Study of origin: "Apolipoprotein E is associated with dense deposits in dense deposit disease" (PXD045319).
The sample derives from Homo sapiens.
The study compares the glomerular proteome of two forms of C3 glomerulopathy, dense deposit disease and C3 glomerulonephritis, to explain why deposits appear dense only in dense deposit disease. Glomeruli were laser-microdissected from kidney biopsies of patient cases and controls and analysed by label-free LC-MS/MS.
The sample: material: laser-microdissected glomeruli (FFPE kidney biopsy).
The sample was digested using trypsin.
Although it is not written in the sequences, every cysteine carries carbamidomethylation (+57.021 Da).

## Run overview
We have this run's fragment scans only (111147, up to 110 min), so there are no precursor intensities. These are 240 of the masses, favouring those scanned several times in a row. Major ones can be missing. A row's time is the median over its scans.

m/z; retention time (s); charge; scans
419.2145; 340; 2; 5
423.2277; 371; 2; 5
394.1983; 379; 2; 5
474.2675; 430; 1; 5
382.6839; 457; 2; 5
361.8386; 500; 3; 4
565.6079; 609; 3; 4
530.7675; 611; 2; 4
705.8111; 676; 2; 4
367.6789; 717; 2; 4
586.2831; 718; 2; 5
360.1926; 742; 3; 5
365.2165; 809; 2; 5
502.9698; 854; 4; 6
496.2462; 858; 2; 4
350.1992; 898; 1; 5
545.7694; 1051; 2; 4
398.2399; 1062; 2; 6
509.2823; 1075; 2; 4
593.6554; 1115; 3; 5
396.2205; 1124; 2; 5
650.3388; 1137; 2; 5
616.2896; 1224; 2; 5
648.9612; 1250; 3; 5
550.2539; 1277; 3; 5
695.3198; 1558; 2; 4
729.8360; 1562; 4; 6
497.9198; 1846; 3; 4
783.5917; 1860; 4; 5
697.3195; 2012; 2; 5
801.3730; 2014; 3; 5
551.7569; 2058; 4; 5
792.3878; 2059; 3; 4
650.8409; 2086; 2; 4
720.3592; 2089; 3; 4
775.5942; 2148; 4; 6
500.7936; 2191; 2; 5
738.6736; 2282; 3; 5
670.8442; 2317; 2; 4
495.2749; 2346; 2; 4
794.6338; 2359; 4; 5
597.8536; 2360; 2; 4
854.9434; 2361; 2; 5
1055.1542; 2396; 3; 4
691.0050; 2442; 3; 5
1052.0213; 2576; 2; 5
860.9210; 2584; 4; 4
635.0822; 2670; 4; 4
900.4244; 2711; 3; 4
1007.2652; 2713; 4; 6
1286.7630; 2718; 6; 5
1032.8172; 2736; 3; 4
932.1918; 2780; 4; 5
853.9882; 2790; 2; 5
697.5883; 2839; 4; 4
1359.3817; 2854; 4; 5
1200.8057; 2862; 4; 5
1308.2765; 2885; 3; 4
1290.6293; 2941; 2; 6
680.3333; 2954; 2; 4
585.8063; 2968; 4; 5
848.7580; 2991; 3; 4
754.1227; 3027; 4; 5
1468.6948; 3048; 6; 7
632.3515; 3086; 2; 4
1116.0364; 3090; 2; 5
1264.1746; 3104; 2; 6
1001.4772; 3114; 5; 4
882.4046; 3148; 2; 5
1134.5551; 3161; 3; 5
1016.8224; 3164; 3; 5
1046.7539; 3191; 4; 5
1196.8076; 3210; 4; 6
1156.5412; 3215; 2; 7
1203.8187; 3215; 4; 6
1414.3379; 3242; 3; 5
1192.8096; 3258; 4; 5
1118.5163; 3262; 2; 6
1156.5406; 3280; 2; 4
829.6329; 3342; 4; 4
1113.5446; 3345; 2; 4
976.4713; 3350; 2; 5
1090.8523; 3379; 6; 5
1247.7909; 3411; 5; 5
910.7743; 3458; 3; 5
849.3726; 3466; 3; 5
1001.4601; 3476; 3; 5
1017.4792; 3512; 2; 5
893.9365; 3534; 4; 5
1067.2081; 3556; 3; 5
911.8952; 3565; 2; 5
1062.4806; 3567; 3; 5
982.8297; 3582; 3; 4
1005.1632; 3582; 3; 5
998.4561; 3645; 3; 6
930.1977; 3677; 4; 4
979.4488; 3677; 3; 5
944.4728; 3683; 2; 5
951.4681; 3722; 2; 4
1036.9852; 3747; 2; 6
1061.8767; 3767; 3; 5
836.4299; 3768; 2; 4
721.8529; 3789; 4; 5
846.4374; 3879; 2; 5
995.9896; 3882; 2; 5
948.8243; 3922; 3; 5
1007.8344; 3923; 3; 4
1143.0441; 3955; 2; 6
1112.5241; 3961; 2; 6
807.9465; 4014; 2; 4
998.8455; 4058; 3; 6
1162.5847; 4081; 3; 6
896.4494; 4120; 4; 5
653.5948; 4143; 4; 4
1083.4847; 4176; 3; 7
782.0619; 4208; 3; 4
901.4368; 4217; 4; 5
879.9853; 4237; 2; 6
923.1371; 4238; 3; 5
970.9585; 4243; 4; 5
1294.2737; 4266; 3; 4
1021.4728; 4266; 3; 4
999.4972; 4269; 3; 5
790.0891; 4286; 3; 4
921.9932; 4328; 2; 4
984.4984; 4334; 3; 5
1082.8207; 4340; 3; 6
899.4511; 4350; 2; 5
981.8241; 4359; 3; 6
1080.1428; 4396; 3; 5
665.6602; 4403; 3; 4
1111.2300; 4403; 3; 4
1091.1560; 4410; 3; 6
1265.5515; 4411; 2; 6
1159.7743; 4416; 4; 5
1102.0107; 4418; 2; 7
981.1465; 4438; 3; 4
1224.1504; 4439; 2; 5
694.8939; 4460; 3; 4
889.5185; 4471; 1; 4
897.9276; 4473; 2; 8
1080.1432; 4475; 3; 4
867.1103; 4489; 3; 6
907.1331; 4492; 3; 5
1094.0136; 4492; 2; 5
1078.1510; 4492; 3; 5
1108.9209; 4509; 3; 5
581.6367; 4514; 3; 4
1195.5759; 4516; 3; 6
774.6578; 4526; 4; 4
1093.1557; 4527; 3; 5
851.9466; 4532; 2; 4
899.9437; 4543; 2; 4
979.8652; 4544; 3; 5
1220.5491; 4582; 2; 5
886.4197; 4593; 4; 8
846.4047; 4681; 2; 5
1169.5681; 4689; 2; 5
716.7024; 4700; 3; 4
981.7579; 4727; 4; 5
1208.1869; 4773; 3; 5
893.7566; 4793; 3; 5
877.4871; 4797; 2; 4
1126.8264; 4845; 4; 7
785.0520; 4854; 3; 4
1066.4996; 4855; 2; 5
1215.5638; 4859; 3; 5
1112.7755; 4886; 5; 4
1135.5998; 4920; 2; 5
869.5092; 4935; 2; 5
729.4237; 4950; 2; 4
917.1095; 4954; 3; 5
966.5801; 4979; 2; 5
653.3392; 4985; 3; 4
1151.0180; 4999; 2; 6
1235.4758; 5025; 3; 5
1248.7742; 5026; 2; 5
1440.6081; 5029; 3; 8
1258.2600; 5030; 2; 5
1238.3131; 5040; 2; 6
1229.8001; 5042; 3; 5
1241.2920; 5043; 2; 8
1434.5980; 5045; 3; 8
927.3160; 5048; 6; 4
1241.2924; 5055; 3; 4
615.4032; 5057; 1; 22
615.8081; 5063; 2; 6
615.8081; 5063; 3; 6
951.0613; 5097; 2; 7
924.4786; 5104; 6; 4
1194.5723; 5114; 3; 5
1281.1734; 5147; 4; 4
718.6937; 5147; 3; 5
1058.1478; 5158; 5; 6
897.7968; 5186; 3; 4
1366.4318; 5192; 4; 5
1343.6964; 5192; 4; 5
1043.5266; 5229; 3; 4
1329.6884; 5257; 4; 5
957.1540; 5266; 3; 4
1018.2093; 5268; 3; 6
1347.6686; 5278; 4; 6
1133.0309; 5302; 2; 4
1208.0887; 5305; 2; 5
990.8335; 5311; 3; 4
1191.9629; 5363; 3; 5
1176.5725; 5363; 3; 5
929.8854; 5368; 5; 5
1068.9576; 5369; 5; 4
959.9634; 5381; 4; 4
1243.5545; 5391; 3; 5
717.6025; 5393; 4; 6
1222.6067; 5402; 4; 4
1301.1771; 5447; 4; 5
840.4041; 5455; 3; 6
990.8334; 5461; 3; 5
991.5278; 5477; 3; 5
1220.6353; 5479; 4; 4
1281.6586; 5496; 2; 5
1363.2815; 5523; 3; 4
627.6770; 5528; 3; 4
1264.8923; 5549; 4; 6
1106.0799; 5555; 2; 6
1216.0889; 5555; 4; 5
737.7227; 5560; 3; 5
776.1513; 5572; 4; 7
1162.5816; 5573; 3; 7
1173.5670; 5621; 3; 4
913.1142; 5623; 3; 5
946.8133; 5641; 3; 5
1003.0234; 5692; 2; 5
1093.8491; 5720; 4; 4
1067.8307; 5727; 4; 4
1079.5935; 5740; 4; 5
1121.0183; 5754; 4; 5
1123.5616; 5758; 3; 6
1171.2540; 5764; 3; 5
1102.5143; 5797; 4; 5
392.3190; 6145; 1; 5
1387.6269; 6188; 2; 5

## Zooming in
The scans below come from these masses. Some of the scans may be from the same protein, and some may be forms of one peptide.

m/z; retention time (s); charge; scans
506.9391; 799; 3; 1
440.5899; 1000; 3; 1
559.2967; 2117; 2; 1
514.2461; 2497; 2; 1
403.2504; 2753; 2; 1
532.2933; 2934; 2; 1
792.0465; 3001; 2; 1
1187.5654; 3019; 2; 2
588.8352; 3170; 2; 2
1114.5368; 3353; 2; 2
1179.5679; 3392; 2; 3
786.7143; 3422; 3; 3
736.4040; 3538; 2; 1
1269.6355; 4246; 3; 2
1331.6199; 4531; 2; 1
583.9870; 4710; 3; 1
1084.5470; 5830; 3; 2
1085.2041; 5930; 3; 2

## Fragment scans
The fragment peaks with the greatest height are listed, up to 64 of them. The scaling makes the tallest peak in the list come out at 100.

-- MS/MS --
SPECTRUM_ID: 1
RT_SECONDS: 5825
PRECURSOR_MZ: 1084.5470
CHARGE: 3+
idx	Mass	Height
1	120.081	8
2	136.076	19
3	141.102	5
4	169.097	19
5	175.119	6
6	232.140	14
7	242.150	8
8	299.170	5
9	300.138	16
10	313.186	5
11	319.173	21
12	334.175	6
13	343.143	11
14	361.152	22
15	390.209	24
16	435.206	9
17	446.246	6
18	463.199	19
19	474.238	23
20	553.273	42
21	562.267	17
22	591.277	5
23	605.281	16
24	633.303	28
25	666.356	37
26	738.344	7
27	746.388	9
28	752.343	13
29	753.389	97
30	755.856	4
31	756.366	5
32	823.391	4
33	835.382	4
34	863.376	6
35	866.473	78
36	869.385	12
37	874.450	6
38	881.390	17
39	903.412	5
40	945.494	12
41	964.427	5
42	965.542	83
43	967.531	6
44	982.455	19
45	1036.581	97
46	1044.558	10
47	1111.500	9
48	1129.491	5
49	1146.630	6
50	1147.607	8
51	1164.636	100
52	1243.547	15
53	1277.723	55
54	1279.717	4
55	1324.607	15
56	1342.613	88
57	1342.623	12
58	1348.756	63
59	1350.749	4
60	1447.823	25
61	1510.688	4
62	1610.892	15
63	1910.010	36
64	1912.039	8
Rank 1: MTQIMFETFNVPAMYVAIQAVLSLYASGR (99%)
From: Actin, alpha cardiac muscle 1 (ACTC1, P68032) (or a close relative)
Explained peaks:
ion	m/z
F immonium	120.081
Y immonium	136.076
int. PA-CO	141.102
int. PA	169.097
y1	175.119
y2	232.140
int. QI	242.150
int. QAV	299.170
int. PAM	300.138
int. AIQ	313.186
y3	319.173
int. YVA	334.175
b3-H2O	343.143
b3	361.152
y4	390.209
a4	446.246
int. PAMY	463.199
b4	474.238
y5	553.273
int. PAMYV	562.267
b5	605.281
int. PAMYVA	633.303
y6	666.356
b6	752.343
y7	753.389
b7-H2O	863.376
y8	866.473
b7	881.390
b8-H2O	964.427
y9	965.542
y10	1036.581
b9-H2O	1111.500
y11-H2O	1146.630
y11-NH3	1147.607
y11	1164.636
b10	1243.547
y12	1277.723
b11-H2O	1324.607
b11	1342.613
y13	1348.756
y14	1447.823
y15	1610.892
y18	1910.010

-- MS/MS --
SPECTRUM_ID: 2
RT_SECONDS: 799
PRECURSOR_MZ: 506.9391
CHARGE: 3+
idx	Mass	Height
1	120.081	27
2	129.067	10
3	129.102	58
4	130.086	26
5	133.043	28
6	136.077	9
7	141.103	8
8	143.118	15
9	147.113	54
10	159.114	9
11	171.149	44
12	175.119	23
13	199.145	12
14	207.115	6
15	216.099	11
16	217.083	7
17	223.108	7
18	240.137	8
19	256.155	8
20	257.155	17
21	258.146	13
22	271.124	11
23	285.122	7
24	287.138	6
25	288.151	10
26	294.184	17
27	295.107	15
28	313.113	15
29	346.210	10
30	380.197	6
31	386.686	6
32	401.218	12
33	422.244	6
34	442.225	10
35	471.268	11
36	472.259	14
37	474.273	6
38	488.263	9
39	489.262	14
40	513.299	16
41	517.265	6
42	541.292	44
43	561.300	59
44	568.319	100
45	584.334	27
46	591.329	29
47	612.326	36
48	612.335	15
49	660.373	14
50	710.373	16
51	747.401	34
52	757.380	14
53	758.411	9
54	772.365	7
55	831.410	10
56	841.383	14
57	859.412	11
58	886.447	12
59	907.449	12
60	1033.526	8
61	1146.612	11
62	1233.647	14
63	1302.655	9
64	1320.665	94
Rank 1: VVSSIEQK[+14.0157]TEGAEK (30%) / VVSSIEQKTE[+14.0157]GAEK (10%)
From: 14-3-3 protein zeta/delta (YWHAZ, P63104), if the peptide is right
Explained peaks (best match):
ion	m/z
y1-H2O	129.102
y1-NH3	130.086
y1	147.113
a2	171.149
b2	199.145
y2-H2O	258.146
y7-NH3++	380.197
y9++	517.265
y13++	710.373
y7-H2O	758.411
y9	1033.526
y10	1146.612
y11	1233.647
y12-H2O	1302.655
y12	1320.665

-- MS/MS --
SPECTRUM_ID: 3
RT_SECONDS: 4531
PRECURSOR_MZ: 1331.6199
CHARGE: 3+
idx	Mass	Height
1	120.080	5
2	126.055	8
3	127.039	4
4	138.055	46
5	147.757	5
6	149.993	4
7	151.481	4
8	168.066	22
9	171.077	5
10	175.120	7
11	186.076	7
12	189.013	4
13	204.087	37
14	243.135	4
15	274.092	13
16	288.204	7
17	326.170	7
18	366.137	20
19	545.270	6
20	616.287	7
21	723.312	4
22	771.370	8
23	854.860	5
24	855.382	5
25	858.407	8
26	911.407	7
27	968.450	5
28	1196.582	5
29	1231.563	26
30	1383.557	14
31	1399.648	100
Rank 1: LHDN[+0.9840]QNGWSGDSAPVELILSDETLPAPEFSPEPESGR as its M+1 isotope (70%) / LHDNQ[+0.9840]NGWSGDSAPVELILSDETLPAPEFSPEPESGR as its M+1 isotope (20%)
From: Alpha-1B-glycoprotein (A1BG, P04217)
Explained peaks (best match):
ion	m/z
F immonium	120.080
y1	175.120
int. EL	243.135
int. PVE	326.170
y5	545.270
y11++	616.287
b6	723.312
y7	771.370
b16++	854.860
y8	858.407
b17++	911.407
y11	1231.563
b13	1383.557
y13	1399.648

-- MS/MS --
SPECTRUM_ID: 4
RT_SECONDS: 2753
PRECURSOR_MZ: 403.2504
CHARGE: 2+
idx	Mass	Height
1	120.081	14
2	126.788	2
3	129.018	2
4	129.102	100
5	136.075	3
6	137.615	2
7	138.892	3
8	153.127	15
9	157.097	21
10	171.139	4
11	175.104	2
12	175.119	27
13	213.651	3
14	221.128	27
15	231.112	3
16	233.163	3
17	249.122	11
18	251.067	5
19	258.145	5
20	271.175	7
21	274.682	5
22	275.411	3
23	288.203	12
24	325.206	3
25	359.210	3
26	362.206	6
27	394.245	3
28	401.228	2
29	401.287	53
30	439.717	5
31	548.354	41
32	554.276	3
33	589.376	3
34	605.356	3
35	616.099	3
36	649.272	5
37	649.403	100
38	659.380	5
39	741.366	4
Rank 1: GVTFLLR (99%)
From: Alpha-1B-glycoprotein (A1BG, P04217)
Explained peaks:
ion	m/z
F immonium	120.081
a2	129.102
b2	157.097
y1	175.119
int. TF-CO	221.128
int. TF-H2O	231.112
int. TF	249.122
b3	258.145
y2-NH3	271.175
y4++	274.682
y2	288.203
y5++	325.206
int. TFL	362.206
precursor-H2O++	394.245
y3	401.287
y4	548.354
y5	649.403

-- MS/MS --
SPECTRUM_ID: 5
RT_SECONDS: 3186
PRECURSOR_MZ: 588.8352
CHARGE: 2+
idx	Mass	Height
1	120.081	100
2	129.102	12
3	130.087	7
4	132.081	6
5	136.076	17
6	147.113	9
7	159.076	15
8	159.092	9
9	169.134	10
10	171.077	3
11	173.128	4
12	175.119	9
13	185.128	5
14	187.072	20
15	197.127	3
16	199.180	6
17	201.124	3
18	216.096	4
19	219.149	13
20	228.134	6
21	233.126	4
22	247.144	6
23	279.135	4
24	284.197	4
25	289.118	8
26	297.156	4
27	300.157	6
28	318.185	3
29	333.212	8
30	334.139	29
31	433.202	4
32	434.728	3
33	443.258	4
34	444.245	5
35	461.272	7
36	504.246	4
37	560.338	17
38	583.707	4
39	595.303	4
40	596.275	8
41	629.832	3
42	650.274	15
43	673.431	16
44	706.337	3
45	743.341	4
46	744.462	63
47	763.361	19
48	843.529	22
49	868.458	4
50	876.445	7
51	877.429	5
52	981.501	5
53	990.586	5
Rank 1: DAFVAIVQSVK (99%)
From: Annexin A6 (ANXA6, P08133)
Explained peaks:
ion	m/z
F immonium	120.081
y1-H2O	129.102
y1-NH3	130.087
y1	147.113
a2	159.076
int. AI	185.128
b2	187.072
int. QS	216.096
int. FV-CO	219.149
int. VQ	228.134
int. FV	247.144
int. VAI	284.197
y3	333.212
b3	334.139
b4	433.202
y4-H2O	443.258
y4-NH3	444.245
y4	461.272
b5	504.246
y5	560.338
y6	673.431
y7	744.462
y8	843.529
y9	990.586

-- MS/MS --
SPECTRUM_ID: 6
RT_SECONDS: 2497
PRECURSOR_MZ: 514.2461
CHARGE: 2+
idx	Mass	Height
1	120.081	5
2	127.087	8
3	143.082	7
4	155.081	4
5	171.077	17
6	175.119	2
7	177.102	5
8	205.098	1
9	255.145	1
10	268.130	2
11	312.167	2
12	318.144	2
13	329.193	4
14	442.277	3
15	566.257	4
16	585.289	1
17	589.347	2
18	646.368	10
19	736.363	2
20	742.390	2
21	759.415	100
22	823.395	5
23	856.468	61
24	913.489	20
Rank 1: GFSGIFEDR (90%)
From: Platelet-derived growth factor receptor beta (PDGFRB, P09619)
Explained peaks:
ion	m/z
F immonium	120.081
y1	175.119
a2	177.102
b2	205.098
y4	566.257
y6	736.363
y7	823.395

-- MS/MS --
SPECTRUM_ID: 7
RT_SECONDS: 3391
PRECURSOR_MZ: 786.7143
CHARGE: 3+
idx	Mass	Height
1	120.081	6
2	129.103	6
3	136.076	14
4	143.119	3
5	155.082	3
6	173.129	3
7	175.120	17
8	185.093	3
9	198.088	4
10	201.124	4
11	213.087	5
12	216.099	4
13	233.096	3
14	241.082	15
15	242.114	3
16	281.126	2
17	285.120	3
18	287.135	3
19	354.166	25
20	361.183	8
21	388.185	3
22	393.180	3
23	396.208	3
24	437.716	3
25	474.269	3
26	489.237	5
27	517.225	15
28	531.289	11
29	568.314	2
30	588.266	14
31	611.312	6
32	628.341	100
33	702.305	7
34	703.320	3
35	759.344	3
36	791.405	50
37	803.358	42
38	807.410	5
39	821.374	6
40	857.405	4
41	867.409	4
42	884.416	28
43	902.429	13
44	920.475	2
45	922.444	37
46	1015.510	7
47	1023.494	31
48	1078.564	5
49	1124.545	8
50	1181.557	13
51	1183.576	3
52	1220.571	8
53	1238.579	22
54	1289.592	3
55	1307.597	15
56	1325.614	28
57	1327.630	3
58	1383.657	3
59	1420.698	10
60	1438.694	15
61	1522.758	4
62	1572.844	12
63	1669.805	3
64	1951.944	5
Rank 1: KDLYAN[+0.9840]N[+0.9840]VLSGGTTMYPGIADR (95%)
From: Actin, alpha cardiac muscle 1 (ACTC1, P68032) (or a close relative)
Explained peaks:
ion	m/z
Y immonium	136.076
int. PG	155.082
int. LS-CO	173.129
y1	175.120
int. GGT-H2O	198.088
int. LS	201.124
int. GGT	216.099
int. TM	233.096
y3	361.183
y7++	396.208
y4	474.269
y5	531.289
y6-NH3	611.312
y6	628.341
y7	791.405
b7-H2O	803.358
b7	821.374
y17++	884.416
b8-H2O	902.429
y8	922.444
b9-H2O	1015.510
y9	1023.494
y10	1124.545
y11	1181.557
y12-H2O	1220.571
y12	1238.579
y13-H2O	1307.597
y13	1325.614
y14-H2O	1420.698
y14	1438.694

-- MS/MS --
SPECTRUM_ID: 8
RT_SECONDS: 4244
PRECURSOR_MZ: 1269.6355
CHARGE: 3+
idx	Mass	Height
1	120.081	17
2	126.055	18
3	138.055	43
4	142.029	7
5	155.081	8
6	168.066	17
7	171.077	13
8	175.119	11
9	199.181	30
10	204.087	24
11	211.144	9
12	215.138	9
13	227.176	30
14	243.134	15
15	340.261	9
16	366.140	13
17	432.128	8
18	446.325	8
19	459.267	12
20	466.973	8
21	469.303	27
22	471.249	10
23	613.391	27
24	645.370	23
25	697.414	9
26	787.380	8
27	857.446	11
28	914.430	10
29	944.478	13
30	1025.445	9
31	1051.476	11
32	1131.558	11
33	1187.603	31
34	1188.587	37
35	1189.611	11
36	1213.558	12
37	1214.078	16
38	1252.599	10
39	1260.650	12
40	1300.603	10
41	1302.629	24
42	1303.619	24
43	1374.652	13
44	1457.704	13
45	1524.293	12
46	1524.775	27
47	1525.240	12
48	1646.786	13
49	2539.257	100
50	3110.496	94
Rank 1: LILELDPTFEPIPTHM[+15.9949]NALGSQAN[+0.9840]GSVSPDSVGGGLR (45%) / LILELDPTFEPIP[+15.9949]THMNALGSQAN[+0.9840]GSVSPDSVGGGLR (15%)
From: Tensin-3 (TNS3, Q68CZ2), if the peptide is right
Explained peaks (best match):
ion	m/z
F immonium	120.081
y1	175.119
a2	199.181
int. PI	211.144
int. LE-CO	215.138
b2	227.176
int. LE	243.134
b3	340.261
y5	459.267
b4	469.303
y7	645.370
b6	697.414
y9	857.446
y10	944.478
y13	1187.603
y25++	1213.558
y14	1302.629
y28-NH3++	1374.652
y26	2539.257
y31	3110.496

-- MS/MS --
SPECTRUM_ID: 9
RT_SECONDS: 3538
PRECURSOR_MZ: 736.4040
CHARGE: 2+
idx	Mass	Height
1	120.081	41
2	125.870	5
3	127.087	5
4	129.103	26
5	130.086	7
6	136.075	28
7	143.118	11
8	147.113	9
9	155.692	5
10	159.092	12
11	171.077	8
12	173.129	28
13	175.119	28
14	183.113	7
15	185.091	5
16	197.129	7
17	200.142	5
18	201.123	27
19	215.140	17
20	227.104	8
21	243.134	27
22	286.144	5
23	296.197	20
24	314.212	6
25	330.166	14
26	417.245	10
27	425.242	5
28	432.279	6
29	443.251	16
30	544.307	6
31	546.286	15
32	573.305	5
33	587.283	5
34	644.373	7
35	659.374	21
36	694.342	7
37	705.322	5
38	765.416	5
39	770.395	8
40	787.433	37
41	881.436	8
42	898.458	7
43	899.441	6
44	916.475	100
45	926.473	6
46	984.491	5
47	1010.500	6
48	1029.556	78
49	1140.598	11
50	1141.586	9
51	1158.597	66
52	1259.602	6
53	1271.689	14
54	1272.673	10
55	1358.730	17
Rank 1: LSLEIEQLELQ[+0.9840]R (98%)
From: C4b-binding protein alpha chain (C4BPA, P04003)
Explained peaks:
ion	m/z
a2	173.129
y1	175.119
b2-H2O	183.113
b2	201.123
int. LE-CO	215.140
int. LE	243.134
b3-H2O	296.197
b3	314.212
int. SLE	330.166
y3	417.245
b4-H2O	425.242
b4	443.251
y4	546.286
y5	659.374
y6	787.433
y7-H2O	898.458
y7-NH3	899.441
y7	916.475
y8	1029.556
y9-H2O	1140.598
y9-NH3	1141.586
y9	1158.597
y10	1271.689
y11	1358.730

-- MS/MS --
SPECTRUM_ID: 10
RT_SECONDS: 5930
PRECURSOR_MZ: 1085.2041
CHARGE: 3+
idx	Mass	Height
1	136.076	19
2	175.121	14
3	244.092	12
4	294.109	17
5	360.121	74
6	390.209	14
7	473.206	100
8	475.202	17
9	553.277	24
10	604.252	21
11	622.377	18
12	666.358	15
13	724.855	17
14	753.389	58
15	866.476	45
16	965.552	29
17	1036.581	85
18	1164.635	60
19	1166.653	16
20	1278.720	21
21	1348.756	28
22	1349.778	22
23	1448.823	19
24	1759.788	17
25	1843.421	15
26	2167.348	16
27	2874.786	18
Rank 1: unknown

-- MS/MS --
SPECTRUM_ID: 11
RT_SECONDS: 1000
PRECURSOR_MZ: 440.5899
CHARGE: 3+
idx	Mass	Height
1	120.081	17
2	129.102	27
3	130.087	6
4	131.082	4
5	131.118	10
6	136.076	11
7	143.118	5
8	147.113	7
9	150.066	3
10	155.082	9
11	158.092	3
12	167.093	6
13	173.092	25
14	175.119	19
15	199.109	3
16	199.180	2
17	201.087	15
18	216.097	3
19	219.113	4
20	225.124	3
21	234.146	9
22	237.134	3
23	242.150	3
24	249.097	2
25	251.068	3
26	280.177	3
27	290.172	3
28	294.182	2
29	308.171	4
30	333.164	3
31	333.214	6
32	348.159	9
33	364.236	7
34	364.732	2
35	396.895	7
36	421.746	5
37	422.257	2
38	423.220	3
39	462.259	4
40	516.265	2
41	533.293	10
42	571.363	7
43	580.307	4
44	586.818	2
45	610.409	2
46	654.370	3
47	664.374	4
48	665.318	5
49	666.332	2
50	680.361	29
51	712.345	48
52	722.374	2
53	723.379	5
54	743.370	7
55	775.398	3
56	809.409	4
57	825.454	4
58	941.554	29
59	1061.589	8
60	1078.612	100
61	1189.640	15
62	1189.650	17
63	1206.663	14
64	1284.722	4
Rank 1: LQHVDRPLSVR (99%)
From: Platelet-derived growth factor receptor beta (PDGFRB, P09619)
Explained peaks:
ion	m/z
y1-NH3	158.092
y1	175.119
b2-NH3	225.124
b2	242.150
y6++	364.236
y7++	421.746
y5	571.363
y7-NH3	825.454
y8	941.554
y9-NH3	1061.589
y9	1078.612
y10-NH3	1189.640
y10	1206.663

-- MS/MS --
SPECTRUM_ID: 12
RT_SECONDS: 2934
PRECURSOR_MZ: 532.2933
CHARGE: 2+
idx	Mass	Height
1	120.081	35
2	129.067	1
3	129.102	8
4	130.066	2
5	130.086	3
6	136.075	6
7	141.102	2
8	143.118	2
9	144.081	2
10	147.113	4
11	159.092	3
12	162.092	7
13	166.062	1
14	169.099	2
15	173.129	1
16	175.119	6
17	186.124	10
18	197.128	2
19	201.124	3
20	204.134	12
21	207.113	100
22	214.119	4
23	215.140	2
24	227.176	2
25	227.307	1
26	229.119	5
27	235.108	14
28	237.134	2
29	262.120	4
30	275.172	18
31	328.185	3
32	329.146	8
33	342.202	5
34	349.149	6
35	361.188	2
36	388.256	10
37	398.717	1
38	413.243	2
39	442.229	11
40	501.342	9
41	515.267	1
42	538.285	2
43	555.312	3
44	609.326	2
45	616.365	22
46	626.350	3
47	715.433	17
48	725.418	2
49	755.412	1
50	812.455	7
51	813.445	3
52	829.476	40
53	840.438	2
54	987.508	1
Rank 1: SFNVDLLAGK (99%)
From: Galectin-8 (LGALS8, O00214)
Explained peaks:
ion	m/z
F immonium	120.081
int. AG	129.067
y1-H2O	129.102
y1-NH3	130.086
y1	147.113
y2-H2O	186.124
int. DL-CO	201.124
y2	204.134
a2	207.113
int. NV	214.119
int. LL	227.176
int. DL	229.119
b2	235.108
int. FN	262.120
y3	275.172
int. VDL	328.185
int. NVD	329.146
int. DLL	342.202
b3	349.149
int. FNV	361.188
y4	388.256
int. DLLA	413.243
int. NVDL	442.229
y5	501.342
y6	616.365
y7	715.433
y8-NH3	812.455
y8	829.476

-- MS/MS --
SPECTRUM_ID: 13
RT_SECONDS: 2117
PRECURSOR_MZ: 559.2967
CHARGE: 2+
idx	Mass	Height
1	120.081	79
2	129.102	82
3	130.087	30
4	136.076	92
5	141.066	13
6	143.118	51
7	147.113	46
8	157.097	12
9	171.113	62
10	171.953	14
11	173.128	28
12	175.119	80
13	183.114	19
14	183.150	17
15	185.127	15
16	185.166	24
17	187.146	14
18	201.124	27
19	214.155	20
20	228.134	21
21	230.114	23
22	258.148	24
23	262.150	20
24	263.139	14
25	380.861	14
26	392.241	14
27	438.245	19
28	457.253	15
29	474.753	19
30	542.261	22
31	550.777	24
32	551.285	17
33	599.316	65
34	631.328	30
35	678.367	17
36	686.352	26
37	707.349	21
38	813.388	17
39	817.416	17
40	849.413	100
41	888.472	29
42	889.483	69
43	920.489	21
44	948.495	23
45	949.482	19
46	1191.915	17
Rank 1: unknown

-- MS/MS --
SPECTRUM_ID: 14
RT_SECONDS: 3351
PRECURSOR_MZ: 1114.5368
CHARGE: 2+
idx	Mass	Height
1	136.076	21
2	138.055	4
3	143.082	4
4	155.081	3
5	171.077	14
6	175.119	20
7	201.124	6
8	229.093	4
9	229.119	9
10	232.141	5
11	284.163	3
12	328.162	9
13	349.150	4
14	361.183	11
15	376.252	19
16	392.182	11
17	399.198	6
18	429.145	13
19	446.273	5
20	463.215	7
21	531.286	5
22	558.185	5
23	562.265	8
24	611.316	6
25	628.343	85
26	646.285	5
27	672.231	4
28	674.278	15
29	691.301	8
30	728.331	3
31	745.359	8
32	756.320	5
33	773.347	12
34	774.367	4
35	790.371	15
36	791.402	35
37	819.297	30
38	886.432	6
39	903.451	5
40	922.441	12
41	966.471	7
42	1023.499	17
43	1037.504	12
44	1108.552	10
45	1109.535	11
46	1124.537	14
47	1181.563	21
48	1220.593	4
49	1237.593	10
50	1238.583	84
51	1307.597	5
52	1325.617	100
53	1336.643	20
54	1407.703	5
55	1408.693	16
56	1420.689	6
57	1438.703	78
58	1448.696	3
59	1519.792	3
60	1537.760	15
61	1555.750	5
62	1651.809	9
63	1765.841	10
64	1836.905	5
Against scan 7, the neutral mass is about 130.06 Da lighter. Recurring here: scan 7's y7, y8, y9, y10, y11, y12, y13 and y14. Shifted by that mass: that scan's b7 to 691.301 (b6 here).
Rank 1: DLYANNVLSGGTTMYPGIADR (99%)
From: Actin, alpha cardiac muscle 1 (ACTC1, P68032) (or a close relative)
Explained peaks:
ion	m/z
Y immonium	136.076
int. PG	155.081
y1	175.119
a2	201.124
int. NN	229.093
b2	229.119
int. NNV	328.162
int. YAN	349.150
y3	361.183
b3	392.182
int. ANNV	399.198
b4	463.215
y5	531.286
y6-NH3	611.316
y6	628.343
b6-NH3	674.278
b6	691.301
b7-NH3	773.347
y7-NH3	774.367
b7	790.371
y7	791.402
b8-NH3	886.432
b8	903.451
y8	922.441
y9	1023.499
y10	1124.537
y11	1181.563
y12-H2O	1220.593
y12	1238.583
y13-H2O	1307.597
y13	1325.617
y14-H2O	1420.689
y14	1438.703
y15	1537.760
y16	1651.809
y17	1765.841
y18	1836.905

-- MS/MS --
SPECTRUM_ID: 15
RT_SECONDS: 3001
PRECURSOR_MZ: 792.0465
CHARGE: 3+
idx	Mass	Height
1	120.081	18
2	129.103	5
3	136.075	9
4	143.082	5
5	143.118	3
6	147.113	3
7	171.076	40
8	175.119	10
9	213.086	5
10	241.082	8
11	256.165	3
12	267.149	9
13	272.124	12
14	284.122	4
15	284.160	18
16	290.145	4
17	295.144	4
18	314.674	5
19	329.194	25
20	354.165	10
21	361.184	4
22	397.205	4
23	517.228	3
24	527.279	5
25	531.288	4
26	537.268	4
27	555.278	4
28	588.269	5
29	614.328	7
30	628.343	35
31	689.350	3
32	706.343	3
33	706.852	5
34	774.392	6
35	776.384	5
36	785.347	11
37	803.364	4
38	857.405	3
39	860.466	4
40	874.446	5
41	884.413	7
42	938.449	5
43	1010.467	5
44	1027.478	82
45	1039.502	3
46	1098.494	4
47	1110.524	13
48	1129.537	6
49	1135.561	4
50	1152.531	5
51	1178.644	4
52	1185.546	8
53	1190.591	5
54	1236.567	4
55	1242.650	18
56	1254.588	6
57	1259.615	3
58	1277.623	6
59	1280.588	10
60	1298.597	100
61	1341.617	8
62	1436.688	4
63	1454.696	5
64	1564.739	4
Relative to scan 7, this peptide measures about 16.00 Da heavier. The peaks in common include that scan's y1, y3, y5 and y6. Shifted by that mass: scan 7's y8 to 938.449, y9 to 1039.502, y12 to 1254.588, y13 to 1341.617, y14 to 1454.696.
Rank 1: KDLYAN[+0.9840]N[+0.9840]VLSGGTTM[+15.9949]YPGIADR (90%)
From: Actin, alpha cardiac muscle 1 (ACTC1, P68032) (or a close relative)
Explained peaks:
ion	m/z
Y immonium	136.075
y1	175.119
y2	290.145
y6++	314.674
y3	361.184
y5	531.288
y6	628.343
b6	706.343
y7-NH3	774.392
b7-H2O	803.364
y8-CH4SO	874.446
y8	938.449
y9	1039.502
y12-H2O	1236.567
y12	1254.588
y13	1341.617
b14	1436.688
y14	1454.696

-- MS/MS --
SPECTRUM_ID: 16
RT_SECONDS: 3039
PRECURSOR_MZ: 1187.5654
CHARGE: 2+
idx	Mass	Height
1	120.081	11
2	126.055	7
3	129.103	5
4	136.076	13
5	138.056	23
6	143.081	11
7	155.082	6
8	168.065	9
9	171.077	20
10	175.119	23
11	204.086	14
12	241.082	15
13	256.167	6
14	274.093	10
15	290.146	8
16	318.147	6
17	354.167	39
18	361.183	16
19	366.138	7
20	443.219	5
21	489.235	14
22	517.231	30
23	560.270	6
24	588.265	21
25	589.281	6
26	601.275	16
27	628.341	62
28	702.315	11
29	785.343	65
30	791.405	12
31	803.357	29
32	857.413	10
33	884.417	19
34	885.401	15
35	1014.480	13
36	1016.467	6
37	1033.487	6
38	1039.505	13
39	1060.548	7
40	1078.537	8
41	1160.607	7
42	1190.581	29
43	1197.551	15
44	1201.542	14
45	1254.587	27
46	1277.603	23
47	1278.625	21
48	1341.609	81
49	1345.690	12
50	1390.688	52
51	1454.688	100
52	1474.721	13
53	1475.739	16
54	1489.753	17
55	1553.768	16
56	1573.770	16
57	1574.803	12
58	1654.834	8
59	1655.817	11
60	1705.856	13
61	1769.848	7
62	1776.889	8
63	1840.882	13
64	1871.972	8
Same neutral mass as scan 15, at another charge. Recurring here: that scan's y1, y2, y3, y6, y12, y13 and y14.
Rank 1: KDLYAN[+0.9840]N[+0.9840]VLSGGTTM[+15.9949]YPGIADR (90%)
From: Actin, alpha cardiac muscle 1 (ACTC1, P68032) (or a close relative)
Explained peaks:
ion	m/z
Y immonium	136.076
y1	175.119
y2	290.146
int. YPG	318.147
y3	361.183
b11++	589.281
y6	628.341
y7	791.405
b7-H2O	803.357
y12-CH4SO	1190.581
y11	1197.551
y12	1254.587
y13	1341.609
y14-CH4SO	1390.688
y14	1454.688
y15	1553.768

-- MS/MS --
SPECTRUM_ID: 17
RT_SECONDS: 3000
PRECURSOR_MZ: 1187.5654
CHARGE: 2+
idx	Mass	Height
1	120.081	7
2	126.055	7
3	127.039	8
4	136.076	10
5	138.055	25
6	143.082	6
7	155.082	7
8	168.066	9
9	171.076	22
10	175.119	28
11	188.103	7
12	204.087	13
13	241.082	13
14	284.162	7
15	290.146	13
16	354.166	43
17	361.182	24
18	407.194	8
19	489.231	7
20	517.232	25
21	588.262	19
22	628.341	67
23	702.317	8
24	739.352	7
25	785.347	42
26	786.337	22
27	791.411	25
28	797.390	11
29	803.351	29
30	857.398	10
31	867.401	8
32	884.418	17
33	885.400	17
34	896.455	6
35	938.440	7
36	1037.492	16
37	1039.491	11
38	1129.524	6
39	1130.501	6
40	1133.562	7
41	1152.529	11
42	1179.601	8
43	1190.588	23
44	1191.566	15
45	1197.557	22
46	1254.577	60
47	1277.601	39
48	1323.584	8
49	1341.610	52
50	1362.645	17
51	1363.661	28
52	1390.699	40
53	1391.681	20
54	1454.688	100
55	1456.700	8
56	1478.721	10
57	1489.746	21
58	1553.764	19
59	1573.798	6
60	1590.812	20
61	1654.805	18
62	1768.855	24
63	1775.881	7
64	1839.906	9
The same precursor as scan 16. Recurring here: that scan's y3, y6, y7, y11, y12, y13, y14 and y15.
Rank 1: KDLYAN[+0.9840]N[+0.9840]VLSGGTTM[+15.9949]YPGIADR (85%)
From: Actin, alpha cardiac muscle 1 (ACTC1, P68032) (or a close relative)
Explained peaks:
ion	m/z
Y immonium	136.076
y1	175.119
y2	290.146
y3	361.182
y6	628.341
y7	791.411
b7-H2O	803.351
y8	938.440
y9	1039.491
y11-CH4SO	1133.562
y12-CH4SO	1190.588
y11	1197.557
y12	1254.577
y13	1341.610
y14-CH4SO	1390.699
y14	1454.688
y15	1553.764

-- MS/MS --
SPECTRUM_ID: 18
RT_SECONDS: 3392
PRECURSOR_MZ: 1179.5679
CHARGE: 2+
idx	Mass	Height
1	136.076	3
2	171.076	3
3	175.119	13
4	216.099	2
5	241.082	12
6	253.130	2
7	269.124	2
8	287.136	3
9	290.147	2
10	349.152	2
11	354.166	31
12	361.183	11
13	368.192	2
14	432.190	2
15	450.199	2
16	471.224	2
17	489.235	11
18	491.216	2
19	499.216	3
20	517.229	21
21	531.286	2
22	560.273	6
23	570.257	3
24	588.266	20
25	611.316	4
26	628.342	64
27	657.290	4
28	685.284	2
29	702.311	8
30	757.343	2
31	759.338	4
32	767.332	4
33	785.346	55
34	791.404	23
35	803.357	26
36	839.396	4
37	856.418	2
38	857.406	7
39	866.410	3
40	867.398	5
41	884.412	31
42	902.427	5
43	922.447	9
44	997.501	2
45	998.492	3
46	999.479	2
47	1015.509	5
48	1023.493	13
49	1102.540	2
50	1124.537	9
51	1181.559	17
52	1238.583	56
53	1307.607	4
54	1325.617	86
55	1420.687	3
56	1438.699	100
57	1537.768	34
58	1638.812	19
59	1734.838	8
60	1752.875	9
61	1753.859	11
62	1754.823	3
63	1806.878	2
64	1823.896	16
The same neutral mass as scan 7, in a different charge state and at about the same time. Shared peaks include scan 7's y8, y9, y10, y11, y12, y13, y14 and y17++.
Rank 1: KDLYAN[+0.9840]N[+0.9840]VLSGGTTMYPGIADR (85%)
From: Actin, alpha cardiac muscle 1 (ACTC1, P68032) (or a close relative)
Explained peaks:
ion	m/z
Y immonium	136.076
y1	175.119
int. GGT	216.099
y2	290.147
y3	361.183
y5	531.286
y6-NH3	611.316
y6	628.342
y7	791.404
b7-H2O	803.357
y17++	884.412
b8-H2O	902.427
y8	922.447
b19++	999.479
b9-H2O	1015.509
y9	1023.493
b10-H2O	1102.540
y10	1124.537
y11	1181.559
y12	1238.583
y13-H2O	1307.607
y13	1325.617
y14-H2O	1420.687
y14	1438.699
y15	1537.768

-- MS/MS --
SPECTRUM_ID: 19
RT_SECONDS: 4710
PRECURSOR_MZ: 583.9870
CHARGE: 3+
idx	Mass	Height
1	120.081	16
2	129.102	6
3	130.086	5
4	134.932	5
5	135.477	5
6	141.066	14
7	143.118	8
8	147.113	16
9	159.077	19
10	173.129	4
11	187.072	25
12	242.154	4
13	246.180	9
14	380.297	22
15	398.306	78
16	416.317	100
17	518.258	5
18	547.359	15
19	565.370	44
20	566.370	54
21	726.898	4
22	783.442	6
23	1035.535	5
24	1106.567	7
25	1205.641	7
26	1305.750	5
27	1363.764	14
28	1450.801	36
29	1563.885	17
Rank 1: no peptide assigned

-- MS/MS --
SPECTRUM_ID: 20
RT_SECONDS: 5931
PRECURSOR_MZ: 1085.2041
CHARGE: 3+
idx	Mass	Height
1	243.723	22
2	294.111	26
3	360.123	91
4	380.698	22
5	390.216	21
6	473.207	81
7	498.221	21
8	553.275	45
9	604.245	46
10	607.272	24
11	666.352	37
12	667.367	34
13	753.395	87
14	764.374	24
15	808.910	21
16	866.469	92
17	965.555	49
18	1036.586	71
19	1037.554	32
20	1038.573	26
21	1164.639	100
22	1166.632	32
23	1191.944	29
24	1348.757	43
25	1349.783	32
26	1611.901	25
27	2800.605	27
Rank 1: MTQ[+0.9840]IMFETFN[+0.9840]VPAMYVAIQAVLSLYASGR (25%)
From: Actin, alpha cardiac muscle 1 (ACTC1, P68032) (or a close relative), if the peptide is right
Explained peaks:
ion	m/z
y4	390.216
y5	553.275
y6	666.352
y7	753.395
y8	866.469
y9	965.555
y10	1036.586
y11	1164.639
y13	1348.757

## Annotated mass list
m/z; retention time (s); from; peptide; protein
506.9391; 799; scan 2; VVSSIEQK[+14.0157]TEGAEK (only a guess); YWHAZ, if the peptide is right
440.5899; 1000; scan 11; LQHVDRPLSVR; PDGFRB
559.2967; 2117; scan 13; unlabelled; -
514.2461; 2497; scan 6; GFSGIFEDR; PDGFRB
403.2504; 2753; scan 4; GVTFLLR; A1BG
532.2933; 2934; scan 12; SFNVDLLAGK; LGALS8
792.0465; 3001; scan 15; KDLYAN[+0.9840]N[+0.9840]VLSGGTTM[+15.9949]YPGIADR; ACTC1 (or a close relative)
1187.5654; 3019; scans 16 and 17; KDLYAN[+0.9840]N[+0.9840]VLSGGTTM[+15.9949]YPGIADR; ACTC1 (or a close relative)
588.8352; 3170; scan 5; DAFVAIVQSVK; ANXA6
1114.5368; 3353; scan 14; DLYANNVLSGGTTMYPGIADR; ACTC1 (or a close relative)
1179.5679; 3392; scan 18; KDLYAN[+0.9840]N[+0.9840]VLSGGTTMYPGIADR; ACTC1 (or a close relative)
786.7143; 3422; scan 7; KDLYAN[+0.9840]N[+0.9840]VLSGGTTMYPGIADR; ACTC1 (or a close relative)
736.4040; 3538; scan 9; LSLEIEQLELQ[+0.9840]R; C4BPA
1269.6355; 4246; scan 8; LILELDPTFEPIPTHM[+15.9949]NALGSQAN[+0.9840]GSVSPDSVGGGLR (only a guess); TNS3, if the peptide is right
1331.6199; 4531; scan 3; LHDN[+0.9840]QNGWSGDSAPVELILSDETLPAPEFSPEPESGR as its M+1 isotope (uncertain); A1BG
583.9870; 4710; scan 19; unlabelled; -
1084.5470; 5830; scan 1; MTQIMFETFNVPAMYVAIQAVLSLYASGR; ACTC1 (or a close relative)
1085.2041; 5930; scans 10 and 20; MTQ[+0.9840]IMFETFN[+0.9840]VPAMYVAIQAVLSLYASGR (only a guess); ACTC1 (or a close relative), if the peptide is right

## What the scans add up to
- Scans 1, 7, 14, 15, 16, 17 and 18: 3 peptides of Actin, alpha cardiac muscle 1 (ACTC1, P68032). These scans cover residues 121-149 and 293-314 of its 377 residues. Each could also come from a close relative. Scan 20 may belong here too.
- Scans 3 and 4: 2 peptides of Alpha-1B-glycoprotein (A1BG, P04217). These scans cover residues 145-151 and 283-319 of its 495 residues.
- Scans 6 and 11: 2 peptides of Platelet-derived growth factor receptor beta (PDGFRB, P09619). These scans cover residues 178-186 and 497-507 of its 1106 residues.